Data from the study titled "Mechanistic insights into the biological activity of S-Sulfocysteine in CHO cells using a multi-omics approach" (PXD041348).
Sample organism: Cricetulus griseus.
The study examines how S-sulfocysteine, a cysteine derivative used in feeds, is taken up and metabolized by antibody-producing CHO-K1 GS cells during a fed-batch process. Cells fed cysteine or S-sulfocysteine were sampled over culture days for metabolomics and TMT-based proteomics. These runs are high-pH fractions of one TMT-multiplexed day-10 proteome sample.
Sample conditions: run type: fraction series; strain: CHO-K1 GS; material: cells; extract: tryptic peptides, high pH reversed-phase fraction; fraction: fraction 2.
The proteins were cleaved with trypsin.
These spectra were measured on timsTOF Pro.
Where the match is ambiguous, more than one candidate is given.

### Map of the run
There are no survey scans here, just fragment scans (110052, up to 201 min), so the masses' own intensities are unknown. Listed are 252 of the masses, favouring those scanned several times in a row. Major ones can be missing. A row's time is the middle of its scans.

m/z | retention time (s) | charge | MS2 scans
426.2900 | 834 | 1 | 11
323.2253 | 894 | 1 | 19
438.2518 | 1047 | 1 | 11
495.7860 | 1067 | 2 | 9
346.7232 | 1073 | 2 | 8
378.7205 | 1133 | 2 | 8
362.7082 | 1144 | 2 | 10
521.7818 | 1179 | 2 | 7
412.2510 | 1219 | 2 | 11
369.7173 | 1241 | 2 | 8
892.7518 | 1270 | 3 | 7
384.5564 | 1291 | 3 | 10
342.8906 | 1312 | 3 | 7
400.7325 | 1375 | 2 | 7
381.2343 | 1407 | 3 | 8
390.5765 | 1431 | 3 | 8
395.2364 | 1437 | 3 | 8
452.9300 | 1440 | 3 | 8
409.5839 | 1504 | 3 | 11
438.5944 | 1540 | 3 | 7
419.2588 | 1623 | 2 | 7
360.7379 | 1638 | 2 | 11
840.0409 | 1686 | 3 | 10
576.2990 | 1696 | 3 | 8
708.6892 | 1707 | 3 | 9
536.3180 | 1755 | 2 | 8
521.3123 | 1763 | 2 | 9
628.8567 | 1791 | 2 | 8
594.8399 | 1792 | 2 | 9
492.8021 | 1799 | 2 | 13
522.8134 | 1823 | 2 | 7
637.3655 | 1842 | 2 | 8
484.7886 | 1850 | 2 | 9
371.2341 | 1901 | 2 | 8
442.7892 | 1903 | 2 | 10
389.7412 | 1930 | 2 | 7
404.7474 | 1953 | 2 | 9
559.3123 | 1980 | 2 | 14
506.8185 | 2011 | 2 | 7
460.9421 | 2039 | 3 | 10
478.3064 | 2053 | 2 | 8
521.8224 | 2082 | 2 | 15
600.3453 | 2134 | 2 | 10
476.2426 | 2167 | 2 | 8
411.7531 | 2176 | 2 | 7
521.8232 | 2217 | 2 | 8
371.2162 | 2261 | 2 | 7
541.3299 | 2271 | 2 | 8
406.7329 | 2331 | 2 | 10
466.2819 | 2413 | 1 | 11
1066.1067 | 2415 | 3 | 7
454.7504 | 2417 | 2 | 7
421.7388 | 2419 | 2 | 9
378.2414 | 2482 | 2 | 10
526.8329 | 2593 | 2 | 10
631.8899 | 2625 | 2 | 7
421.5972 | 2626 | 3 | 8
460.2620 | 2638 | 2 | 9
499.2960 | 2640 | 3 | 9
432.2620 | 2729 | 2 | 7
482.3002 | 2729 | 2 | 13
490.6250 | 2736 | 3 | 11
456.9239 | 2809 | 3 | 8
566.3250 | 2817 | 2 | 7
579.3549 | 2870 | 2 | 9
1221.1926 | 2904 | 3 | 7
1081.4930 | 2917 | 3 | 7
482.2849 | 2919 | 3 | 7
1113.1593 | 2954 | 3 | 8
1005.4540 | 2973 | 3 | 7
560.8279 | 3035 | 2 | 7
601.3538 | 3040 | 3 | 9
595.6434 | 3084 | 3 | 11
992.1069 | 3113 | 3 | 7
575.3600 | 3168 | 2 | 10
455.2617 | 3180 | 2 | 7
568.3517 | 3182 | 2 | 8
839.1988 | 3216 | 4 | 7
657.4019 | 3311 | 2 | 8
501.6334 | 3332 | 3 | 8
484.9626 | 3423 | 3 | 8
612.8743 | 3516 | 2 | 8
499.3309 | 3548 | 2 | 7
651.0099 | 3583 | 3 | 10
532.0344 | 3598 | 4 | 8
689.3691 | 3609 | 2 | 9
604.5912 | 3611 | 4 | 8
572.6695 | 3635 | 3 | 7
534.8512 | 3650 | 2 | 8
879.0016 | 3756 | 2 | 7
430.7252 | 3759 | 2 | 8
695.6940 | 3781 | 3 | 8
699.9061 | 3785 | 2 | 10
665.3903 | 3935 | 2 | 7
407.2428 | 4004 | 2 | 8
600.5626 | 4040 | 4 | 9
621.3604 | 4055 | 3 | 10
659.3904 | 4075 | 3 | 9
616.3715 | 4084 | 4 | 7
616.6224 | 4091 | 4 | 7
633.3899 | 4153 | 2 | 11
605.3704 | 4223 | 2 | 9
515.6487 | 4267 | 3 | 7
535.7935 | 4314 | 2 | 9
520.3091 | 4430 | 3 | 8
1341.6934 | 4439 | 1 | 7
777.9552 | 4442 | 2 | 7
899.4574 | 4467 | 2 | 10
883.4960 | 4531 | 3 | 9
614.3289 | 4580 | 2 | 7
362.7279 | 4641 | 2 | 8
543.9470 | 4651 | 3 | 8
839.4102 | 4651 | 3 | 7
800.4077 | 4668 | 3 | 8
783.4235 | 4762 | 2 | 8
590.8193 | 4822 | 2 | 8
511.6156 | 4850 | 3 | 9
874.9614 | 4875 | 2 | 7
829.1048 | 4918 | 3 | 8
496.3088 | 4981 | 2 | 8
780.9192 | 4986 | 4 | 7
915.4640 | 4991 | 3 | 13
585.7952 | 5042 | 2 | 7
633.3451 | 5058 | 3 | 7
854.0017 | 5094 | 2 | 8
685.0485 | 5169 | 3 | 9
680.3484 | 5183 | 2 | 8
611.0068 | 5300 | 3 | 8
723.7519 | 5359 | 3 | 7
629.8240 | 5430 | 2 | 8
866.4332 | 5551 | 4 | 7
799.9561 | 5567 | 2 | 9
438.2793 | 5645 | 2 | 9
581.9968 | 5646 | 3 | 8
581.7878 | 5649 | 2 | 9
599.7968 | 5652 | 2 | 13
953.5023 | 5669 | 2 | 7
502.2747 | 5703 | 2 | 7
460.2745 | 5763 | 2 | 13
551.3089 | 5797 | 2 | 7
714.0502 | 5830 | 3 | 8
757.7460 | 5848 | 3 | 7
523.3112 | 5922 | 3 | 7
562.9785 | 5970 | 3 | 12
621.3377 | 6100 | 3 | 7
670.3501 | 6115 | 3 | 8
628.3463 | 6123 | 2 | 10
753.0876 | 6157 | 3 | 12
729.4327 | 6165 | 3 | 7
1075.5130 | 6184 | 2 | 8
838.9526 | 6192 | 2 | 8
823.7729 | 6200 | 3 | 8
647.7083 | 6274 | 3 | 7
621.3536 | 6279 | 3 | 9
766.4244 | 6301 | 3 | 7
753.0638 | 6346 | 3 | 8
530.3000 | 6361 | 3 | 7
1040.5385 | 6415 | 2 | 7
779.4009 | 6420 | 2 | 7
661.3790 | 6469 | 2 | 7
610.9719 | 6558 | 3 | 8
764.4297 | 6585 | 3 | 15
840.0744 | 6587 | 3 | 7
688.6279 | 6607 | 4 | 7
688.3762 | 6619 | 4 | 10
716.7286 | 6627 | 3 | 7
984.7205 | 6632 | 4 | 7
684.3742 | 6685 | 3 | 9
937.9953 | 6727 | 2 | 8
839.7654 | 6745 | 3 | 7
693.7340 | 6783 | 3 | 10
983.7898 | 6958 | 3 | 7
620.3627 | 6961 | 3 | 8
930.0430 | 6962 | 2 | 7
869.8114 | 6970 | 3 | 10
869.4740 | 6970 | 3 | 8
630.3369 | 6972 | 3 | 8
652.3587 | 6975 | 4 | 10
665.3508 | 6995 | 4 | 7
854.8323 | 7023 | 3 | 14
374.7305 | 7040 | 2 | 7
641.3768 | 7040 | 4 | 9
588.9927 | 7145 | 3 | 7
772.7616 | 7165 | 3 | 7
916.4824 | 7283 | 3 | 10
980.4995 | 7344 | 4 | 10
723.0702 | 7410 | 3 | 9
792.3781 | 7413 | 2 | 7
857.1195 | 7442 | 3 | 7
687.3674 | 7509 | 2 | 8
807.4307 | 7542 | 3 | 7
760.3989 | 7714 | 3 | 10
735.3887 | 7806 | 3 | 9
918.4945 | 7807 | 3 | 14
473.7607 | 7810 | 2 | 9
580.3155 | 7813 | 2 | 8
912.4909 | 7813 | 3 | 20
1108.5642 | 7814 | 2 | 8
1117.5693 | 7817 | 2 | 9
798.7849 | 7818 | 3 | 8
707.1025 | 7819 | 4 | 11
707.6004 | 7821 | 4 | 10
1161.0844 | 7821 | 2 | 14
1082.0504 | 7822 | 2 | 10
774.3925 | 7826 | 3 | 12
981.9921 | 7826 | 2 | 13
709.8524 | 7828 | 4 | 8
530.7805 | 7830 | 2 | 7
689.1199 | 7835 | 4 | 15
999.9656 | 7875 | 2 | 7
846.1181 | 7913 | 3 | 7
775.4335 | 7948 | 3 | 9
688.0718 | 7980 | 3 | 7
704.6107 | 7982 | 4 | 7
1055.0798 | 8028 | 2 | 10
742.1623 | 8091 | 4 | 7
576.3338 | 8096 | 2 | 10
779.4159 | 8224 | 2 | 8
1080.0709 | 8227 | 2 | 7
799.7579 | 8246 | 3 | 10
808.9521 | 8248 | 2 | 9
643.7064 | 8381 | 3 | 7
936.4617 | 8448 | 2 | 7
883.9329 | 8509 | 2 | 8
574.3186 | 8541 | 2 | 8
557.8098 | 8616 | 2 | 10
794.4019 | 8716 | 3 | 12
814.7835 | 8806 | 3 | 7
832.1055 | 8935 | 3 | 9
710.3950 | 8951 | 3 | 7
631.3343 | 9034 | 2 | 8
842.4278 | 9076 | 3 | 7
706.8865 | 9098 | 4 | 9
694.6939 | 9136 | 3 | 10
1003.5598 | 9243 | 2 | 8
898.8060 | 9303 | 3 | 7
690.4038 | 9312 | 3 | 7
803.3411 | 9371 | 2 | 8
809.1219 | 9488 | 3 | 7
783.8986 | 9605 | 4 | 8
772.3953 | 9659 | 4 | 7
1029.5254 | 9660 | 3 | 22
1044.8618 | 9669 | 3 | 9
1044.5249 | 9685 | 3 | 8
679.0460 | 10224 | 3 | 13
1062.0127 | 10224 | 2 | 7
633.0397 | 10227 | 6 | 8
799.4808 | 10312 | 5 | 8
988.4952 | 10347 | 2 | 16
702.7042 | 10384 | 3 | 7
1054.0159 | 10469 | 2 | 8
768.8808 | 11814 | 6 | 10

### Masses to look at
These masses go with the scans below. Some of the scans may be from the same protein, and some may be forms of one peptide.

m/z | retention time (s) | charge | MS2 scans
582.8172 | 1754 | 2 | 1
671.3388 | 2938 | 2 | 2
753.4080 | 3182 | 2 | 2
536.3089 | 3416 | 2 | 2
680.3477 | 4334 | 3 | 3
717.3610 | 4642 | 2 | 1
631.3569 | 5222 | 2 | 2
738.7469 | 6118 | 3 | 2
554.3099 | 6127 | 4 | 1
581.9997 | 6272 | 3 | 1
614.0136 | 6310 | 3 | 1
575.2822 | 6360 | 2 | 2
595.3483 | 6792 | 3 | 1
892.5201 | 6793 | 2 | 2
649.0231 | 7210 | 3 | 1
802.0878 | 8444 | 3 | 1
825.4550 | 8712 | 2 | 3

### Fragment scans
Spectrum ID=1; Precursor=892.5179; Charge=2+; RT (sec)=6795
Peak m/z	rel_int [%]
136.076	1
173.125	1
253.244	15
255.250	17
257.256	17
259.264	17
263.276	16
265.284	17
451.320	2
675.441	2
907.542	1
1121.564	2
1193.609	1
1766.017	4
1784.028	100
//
Interpretation: [TMTpro]-SLGLSDEDIVK[TMTpro] (highly likely, 90%)
Peaks accounted for: {"451.320": "y1", "907.542": "y5", "675.441": "b4", "1121.564": "b8", "1784.028": "parent"}

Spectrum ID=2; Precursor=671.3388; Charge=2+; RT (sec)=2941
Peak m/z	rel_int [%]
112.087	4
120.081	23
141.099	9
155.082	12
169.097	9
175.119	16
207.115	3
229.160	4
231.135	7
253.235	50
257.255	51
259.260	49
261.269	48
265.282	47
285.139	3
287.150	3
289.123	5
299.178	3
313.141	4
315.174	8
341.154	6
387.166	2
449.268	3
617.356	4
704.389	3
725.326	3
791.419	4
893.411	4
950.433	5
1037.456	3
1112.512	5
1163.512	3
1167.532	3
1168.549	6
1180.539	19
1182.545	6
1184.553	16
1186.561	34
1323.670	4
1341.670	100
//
Interpretation: [TMTpro]-SGPASSFNDR (highly likely, 90%)
Peaks accounted for: {"175.119": "y1", "725.326": "y6", "893.411": "y8", "950.433": "y9", "449.268": "b2", "617.356": "b4", "704.389": "b5", "791.419": "b6", "387.166": "y3-NH3", "1341.670": "parent", "112.087": "immonium R-NH3", "120.081": "immonium F"}

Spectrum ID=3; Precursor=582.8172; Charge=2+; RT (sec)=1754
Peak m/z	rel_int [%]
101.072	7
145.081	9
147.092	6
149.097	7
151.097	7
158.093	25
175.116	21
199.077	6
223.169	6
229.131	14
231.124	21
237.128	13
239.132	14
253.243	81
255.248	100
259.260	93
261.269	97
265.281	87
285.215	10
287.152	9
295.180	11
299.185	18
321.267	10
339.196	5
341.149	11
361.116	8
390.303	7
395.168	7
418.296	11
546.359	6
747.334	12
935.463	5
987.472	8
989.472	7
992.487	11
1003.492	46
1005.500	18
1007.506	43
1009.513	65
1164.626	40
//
Interpretation: [TMTpro]-IQSQNDR (highly likely, 90%)
Peaks accounted for: {"175.116": "y1", "747.334": "y6", "418.296": "b1", "546.359": "b2", "158.093": "y1-NH3", "390.303": "a1", "1164.626": "parent", "101.072": "immonium Q"}

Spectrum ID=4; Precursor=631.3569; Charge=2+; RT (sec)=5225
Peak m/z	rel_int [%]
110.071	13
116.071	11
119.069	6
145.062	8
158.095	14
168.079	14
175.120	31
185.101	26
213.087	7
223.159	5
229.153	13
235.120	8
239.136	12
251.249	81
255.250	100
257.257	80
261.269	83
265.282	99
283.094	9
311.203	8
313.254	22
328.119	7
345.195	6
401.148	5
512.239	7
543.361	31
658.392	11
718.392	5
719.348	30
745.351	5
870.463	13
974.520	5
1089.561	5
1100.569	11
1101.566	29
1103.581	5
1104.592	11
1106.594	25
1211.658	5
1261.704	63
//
Interpretation: [TMTpro]-SPDDLAALR (highly likely, 85%); alternatively none of these (less likely, 15%)
Peaks accounted for: {"175.120": "y1", "543.361": "y5", "658.392": "y6", "870.463": "y8", "719.348": "b4", "974.520": "b7", "158.095": "y1-NH3", "1261.704": "parent"}

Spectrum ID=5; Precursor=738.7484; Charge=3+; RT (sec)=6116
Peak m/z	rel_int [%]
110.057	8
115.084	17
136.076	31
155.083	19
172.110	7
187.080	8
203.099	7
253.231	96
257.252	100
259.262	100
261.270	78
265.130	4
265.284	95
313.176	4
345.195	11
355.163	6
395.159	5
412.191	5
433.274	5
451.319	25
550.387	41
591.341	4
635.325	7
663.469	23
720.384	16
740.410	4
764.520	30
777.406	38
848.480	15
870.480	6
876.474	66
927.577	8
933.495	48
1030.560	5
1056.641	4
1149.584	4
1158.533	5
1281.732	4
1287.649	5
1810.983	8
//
Interpretation: [TMTpro]-QTGEGVGPQEYTLVK[TMTpro] (almost certain, 99%)
Peaks accounted for: {"451.319": "y1", "550.387": "y2", "663.469": "y3", "764.520": "y4", "927.577": "y5", "1281.732": "y8", "433.274": "b1", "591.341": "b3", "720.384": "b4", "777.406": "b5", "876.474": "b6", "933.495": "b7", "1287.649": "b10", "848.480": "a6", "355.163": "internal-PQE", "136.076": "immonium Y"}

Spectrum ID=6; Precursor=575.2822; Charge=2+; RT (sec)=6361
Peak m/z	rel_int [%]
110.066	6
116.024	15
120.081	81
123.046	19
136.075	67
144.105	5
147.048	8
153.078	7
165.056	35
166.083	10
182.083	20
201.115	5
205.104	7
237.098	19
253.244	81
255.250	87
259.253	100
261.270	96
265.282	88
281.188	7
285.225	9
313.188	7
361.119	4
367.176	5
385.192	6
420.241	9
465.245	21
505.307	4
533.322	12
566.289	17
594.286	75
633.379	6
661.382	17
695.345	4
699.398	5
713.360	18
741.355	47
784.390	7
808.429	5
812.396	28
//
Interpretation: [TMTpro]-C[Carbamidomethyl]EFAVGY (highly likely, 95%)
Peaks accounted for: {"182.083": "y1", "465.245": "b1", "594.286": "b2", "741.355": "b3", "812.396": "b4", "566.289": "a2", "713.360": "a3", "120.081": "immonium F", "136.075": "immonium Y"}

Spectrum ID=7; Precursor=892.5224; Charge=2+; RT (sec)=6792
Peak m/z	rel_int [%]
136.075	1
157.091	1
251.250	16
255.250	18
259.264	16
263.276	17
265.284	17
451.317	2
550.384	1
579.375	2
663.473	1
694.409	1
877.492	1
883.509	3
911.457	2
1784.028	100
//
Interpretation: [TMTpro]-SLGLSDEDIVK[TMTpro] (highly likely, 90%)
Peaks accounted for: {"451.317": "y1", "550.384": "y2", "663.473": "y3", "877.492": "b6", "883.509": "parent-H2O²⁺", "1784.028": "parent"}

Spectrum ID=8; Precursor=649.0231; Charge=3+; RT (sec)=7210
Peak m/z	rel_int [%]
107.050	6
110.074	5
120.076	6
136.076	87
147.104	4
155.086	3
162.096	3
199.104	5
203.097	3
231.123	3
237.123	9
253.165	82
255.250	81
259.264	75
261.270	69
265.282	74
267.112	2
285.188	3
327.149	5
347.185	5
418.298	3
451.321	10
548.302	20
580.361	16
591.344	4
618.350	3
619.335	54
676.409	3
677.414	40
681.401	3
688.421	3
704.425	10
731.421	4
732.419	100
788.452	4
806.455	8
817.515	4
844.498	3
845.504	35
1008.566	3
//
Interpretation: [TMTpro]-AGDALIYMEPEK[TMTpro] (almost certain, 99%)
Peaks accounted for: {"451.321": "y1", "580.361": "y2", "677.414": "y3", "806.455": "y4", "548.302": "b3", "619.335": "b4", "732.419": "b5", "845.504": "b6", "1008.566": "b7", "788.452": "y4-H2O", "591.344": "a4", "704.425": "a5", "136.076": "immonium Y"}

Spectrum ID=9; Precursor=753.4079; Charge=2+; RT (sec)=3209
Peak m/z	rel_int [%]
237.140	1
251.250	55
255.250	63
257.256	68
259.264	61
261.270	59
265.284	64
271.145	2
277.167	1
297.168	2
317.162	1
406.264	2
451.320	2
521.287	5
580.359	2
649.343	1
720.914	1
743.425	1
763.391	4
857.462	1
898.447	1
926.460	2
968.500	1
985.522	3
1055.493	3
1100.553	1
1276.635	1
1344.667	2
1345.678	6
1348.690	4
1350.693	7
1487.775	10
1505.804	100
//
Interpretation: [TMTpro]-TDQNYEK[TMTpro] (highly likely, 90%)
Peaks accounted for: {"451.320": "y1", "580.359": "y2", "743.425": "y3", "857.462": "y4", "985.522": "y5", "1100.553": "y6", "406.264": "b1", "521.287": "b2", "649.343": "b3", "763.391": "b4", "926.460": "b5", "1055.493": "b6", "968.500": "y5-NH3", "1505.804": "parent"}

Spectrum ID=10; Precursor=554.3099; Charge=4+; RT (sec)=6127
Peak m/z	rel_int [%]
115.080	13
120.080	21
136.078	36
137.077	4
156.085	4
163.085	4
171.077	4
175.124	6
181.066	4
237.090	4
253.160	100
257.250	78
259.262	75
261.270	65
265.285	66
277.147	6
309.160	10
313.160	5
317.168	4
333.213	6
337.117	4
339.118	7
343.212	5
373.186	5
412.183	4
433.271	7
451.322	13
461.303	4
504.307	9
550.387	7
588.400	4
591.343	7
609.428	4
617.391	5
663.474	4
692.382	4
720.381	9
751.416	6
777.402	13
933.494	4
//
The same neutral mass as scan 5, at another charge and at about the same time. Recurring here: that scan's b1, b3, b4, b5, b7, y1, y2 and y3.
Interpretation: [TMTpro]-QTGEGVGPQEYTLVK[TMTpro] (almost certain, 99%)
Peaks accounted for: {"451.322": "y1", "550.387": "y2", "663.474": "y3", "433.271": "b1", "591.343": "b3", "720.381": "b4", "777.402": "b5", "933.494": "b7", "136.078": "immonium Y"}

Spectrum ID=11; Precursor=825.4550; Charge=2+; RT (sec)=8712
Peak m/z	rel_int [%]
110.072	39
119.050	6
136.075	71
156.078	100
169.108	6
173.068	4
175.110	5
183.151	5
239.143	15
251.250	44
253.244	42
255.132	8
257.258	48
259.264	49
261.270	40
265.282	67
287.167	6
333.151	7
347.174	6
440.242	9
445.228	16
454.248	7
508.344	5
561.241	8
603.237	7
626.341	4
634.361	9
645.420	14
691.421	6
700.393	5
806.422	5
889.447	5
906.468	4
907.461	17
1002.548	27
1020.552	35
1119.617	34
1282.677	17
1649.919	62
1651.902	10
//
Interpretation: [TMTpro]-TDIGDTIVYLVH (almost certain, 99%)
Peaks accounted for: {"156.078": "y1", "634.361": "b3", "806.422": "b5", "907.461": "b6", "1020.552": "b7", "1119.617": "b8", "1282.677": "b9", "889.447": "b6-H2O", "1002.548": "b7-H2O", "110.072": "immonium H", "136.075": "immonium Y"}

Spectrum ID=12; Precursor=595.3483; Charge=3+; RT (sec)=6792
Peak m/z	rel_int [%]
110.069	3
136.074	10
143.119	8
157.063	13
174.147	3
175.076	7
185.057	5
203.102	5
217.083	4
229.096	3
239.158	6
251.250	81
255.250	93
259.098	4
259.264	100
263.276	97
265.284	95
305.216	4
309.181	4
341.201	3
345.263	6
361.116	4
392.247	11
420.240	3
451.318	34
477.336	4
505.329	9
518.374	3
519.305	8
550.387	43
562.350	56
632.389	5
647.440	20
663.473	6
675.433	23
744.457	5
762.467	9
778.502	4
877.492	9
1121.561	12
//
Same neutral mass as scan 1, at another charge and at about the same time. Shared peaks include scan 1's b4, b8 and y1.
Interpretation: [TMTpro]-SLGLSDEDIVK[TMTpro] (almost certain, 99%)
Peaks accounted for: {"451.318": "y1", "550.387": "y2", "663.473": "y3", "778.502": "y4", "392.247": "b1", "505.329": "b2", "562.350": "b3", "675.433": "b4", "762.467": "b5", "877.492": "b6", "1121.561": "b8", "744.457": "b5-H2O", "477.336": "a2", "647.440": "a4", "305.216": "tag ion"}

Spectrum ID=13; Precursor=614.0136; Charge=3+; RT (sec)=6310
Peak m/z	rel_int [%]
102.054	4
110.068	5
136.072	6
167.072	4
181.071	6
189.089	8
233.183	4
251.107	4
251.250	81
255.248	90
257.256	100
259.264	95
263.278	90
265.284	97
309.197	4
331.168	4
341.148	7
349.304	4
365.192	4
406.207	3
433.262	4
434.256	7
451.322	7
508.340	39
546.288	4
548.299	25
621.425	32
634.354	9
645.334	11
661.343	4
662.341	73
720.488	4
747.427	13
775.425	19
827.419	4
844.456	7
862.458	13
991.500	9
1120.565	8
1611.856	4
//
Interpretation: [TMTpro]-ENNLSEEVLGK[TMTpro] (almost certain, 99%)
Peaks accounted for: {"451.322": "y1", "508.340": "y2", "621.425": "y3", "720.488": "y4", "434.256": "b1", "548.299": "b2", "662.341": "b3", "775.425": "b4", "862.458": "b5", "991.500": "b6", "747.427": "a4", "102.054": "immonium E"}

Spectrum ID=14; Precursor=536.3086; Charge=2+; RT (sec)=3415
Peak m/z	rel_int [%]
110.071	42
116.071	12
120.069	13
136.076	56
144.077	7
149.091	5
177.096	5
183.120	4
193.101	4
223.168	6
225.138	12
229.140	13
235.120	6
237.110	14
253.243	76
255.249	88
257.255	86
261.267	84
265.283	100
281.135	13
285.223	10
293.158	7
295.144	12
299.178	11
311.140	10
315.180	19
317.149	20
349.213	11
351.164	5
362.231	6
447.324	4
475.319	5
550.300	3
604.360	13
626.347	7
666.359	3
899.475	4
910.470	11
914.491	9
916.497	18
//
Interpretation: [TMTpro]-TYGLGTR (highly likely, 90%)
Peaks accounted for: {"666.359": "y6", "626.347": "b3", "315.180": "y3-H2O", "136.076": "immonium Y"}

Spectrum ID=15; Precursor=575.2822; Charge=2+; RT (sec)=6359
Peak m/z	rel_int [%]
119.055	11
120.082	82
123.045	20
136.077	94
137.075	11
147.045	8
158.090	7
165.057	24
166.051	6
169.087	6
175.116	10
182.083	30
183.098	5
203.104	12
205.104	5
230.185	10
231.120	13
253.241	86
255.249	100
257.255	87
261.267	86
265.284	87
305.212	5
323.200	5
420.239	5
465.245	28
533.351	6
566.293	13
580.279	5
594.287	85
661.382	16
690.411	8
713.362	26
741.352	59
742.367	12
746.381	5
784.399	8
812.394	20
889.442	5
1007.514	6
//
The same precursor as scan 6 and at about the same time. Recurring here: scan 6's b1, b2, b3, b4 and y1.
Interpretation: [TMTpro]-C[Carbamidomethyl]EFAVGY (highly likely, 95%)
Peaks accounted for: {"182.083": "y1", "465.245": "b1", "594.287": "b2", "741.352": "b3", "812.394": "b4", "566.293": "a2", "713.362": "a3", "784.399": "a4", "120.082": "immonium F", "136.077": "immonium Y", "305.212": "tag ion"}

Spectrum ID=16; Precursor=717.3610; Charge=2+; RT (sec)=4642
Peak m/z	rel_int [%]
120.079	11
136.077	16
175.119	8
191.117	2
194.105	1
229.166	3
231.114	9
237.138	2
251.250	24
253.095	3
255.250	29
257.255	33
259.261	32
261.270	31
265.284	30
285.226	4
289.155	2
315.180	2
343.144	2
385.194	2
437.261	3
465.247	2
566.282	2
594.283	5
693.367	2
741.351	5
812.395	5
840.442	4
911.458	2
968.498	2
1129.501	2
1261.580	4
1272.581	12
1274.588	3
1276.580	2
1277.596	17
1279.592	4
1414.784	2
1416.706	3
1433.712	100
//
Against scan 6, the neutral mass is about 284.16 Da heavier. Recurring here: scan 6's b1, b2, b3 and b4.
Interpretation: [TMTpro]-C[Carbamidomethyl]EFAVGYQR (highly likely, 90%)
Peaks accounted for: {"175.119": "y1", "693.367": "y6", "840.442": "y7", "465.247": "b1", "594.283": "b2", "741.351": "b3", "812.395": "b4", "911.458": "b5", "968.498": "b6", "566.282": "a2", "1433.712": "parent", "120.079": "immonium F", "136.077": "immonium Y"}

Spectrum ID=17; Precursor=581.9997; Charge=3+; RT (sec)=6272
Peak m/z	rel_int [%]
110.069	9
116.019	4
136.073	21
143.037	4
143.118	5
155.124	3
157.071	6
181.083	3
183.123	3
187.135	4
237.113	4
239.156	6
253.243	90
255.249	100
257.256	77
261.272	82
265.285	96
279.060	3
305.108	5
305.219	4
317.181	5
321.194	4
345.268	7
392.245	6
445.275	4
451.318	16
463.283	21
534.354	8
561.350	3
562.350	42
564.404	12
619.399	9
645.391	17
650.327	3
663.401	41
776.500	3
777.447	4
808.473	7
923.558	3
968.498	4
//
Interpretation: [TMTpro]-SAVTLC[Carbamidomethyl]DELK[TMTpro] (almost certain, 99%)
Peaks accounted for: {"451.318": "y1", "564.404": "y2", "808.473": "y4", "968.498": "y5", "392.245": "b1", "463.283": "b2", "562.350": "b3", "663.401": "b4", "445.275": "b2-H2O", "645.391": "b4-H2O", "534.354": "a3"}

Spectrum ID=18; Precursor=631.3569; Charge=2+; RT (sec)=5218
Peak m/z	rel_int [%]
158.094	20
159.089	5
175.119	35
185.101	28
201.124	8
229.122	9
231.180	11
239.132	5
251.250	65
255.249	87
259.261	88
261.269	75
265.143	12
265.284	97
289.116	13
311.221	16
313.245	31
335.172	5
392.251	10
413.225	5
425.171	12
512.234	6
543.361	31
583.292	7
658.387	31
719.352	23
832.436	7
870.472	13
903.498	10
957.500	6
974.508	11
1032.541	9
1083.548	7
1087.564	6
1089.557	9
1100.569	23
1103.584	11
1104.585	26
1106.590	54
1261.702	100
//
The same precursor as scan 4 and at about the same time. The peaks in common include scan 4's b4, b7, y1, y5, y6 and y8.
Interpretation: [TMTpro]-SPDDLAALR (almost certain, 99%)
Peaks accounted for: {"175.119": "y1", "543.361": "y5", "658.387": "y6", "870.472": "y8", "719.352": "b4", "832.436": "b5", "974.508": "b7", "158.094": "y1-NH3", "1261.702": "parent"}

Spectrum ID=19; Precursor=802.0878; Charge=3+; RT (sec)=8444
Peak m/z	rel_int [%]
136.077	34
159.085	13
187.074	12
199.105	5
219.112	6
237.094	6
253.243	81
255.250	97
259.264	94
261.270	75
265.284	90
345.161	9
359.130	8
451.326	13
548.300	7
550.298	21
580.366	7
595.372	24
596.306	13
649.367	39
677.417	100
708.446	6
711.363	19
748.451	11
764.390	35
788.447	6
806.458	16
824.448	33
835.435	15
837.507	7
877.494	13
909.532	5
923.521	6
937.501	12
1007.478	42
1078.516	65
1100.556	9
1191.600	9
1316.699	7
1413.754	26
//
Against scan 8, the neutral mass is about 459.19 Da heavier. Shared peaks include scan 8's y1, y2, y3 and y4. Moved by the same mass: that scan's b3 to 1007.478 (b7 here), b4 to 1078.516 (b8 here), b5 to 1191.600 (b9 here).
Interpretation: [TMTpro]-NMVDAGDALIYMEPEK[TMTpro] (almost certain, 99%)
Peaks accounted for: {"451.326": "y1", "580.366": "y2", "677.417": "y3", "806.458": "y4", "937.501": "y5", "1100.556": "y6", "550.298": "b2", "649.367": "b3", "764.390": "b4", "835.435": "b5", "1007.478": "b7", "1078.516": "b8", "1191.600": "b9", "788.447": "y4-H2O", "136.077": "immonium Y"}

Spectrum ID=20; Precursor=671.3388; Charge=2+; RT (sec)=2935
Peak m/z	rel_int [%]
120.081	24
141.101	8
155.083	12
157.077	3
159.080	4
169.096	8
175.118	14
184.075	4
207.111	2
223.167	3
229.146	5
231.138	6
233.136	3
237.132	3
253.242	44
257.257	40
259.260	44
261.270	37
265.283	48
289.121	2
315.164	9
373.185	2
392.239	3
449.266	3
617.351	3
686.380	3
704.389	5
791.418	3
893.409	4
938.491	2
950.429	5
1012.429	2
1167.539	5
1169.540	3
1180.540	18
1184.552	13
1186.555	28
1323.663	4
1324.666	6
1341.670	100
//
Same precursor as scan 2 and at about the same time. The peaks in common include that scan's b2, b4, b5, b6, y1, y8 and y9.
Interpretation: [TMTpro]-SGPASSFNDR (highly likely, 90%)
Peaks accounted for: {"175.118": "y1", "893.409": "y8", "950.429": "y9", "392.239": "b1", "449.266": "b2", "617.351": "b4", "704.389": "b5", "791.418": "b6", "938.491": "b7", "1167.539": "b9", "686.380": "b5-H2O", "1341.670": "parent", "120.081": "immonium F"}

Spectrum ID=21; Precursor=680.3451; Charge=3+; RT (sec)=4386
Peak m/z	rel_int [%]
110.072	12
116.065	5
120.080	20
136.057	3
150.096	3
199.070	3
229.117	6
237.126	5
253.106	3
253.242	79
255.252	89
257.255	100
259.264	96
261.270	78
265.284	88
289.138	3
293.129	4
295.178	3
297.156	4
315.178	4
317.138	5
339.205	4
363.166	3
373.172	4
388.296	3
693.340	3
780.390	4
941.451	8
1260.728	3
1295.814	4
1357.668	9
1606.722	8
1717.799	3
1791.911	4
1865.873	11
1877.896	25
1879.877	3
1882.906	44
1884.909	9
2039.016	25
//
Interpretation: [TMTpro]-NMETFC[Carbamidomethyl]EESRK[TMTpro] (about even, 60%); alternatively none of these (about even, 40%)
Peaks accounted for: {"780.390": "b4", "2039.016": "parent", "120.080": "immonium F"}

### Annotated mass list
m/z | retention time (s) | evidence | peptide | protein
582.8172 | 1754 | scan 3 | [TMTpro]-IQSQNDR | Lars1
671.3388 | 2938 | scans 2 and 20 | [TMTpro]-SGPASSFNDR | Lars1
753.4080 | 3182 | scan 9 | [TMTpro]-TDQNYEK[TMTpro] | Lars1
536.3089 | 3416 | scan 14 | [TMTpro]-TYGLGTR | Lars1
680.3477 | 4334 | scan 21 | [TMTpro]-NMETFC[Carbamidomethyl]EESRK[TMTpro] (uncertain) | Lars1, if the peptide is right
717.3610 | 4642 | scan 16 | [TMTpro]-C[Carbamidomethyl]EFAVGYQR | Lars1
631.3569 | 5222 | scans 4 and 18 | [TMTpro]-SPDDLAALR | Lars1
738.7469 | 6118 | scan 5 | [TMTpro]-QTGEGVGPQEYTLVK[TMTpro] | Lars1
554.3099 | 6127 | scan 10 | [TMTpro]-QTGEGVGPQEYTLVK[TMTpro] | Lars1
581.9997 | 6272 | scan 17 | [TMTpro]-SAVTLC[Carbamidomethyl]DELK[TMTpro] | Lars1
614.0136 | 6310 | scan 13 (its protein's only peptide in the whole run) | [TMTpro]-ENNLSEEVLGK[TMTpro] | Dlgap4 (rests on one peptide)
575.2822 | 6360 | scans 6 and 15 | [TMTpro]-C[Carbamidomethyl]EFAVGY | Lars1
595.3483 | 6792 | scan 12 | [TMTpro]-SLGLSDEDIVK[TMTpro] | Lars1
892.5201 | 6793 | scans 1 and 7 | [TMTpro]-SLGLSDEDIVK[TMTpro] | Lars1
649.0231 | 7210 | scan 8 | [TMTpro]-AGDALIYMEPEK[TMTpro] | Lars1
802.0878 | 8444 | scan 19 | [TMTpro]-NMVDAGDALIYMEPEK[TMTpro] | Lars1
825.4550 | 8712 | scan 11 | [TMTpro]-TDIGDTIVYLVH | Lars1

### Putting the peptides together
- Scans 1, 2, 3, 4, 5, 6, 7, 8, 9, 10, 11, 12, 14, 15, 16, 17, 18, 19 and 20: 13 peptides of Leucine--tRNA ligase, cytoplasmic (Lars1, A0A9J7JD54). These scans cover residues 72-80, 165-175, 256-270, 398-406, 443-459, 499-514, 578-584, 788-797, 810-816 and 1167-1178 of its 1178 residues. Scan 21 may belong here too.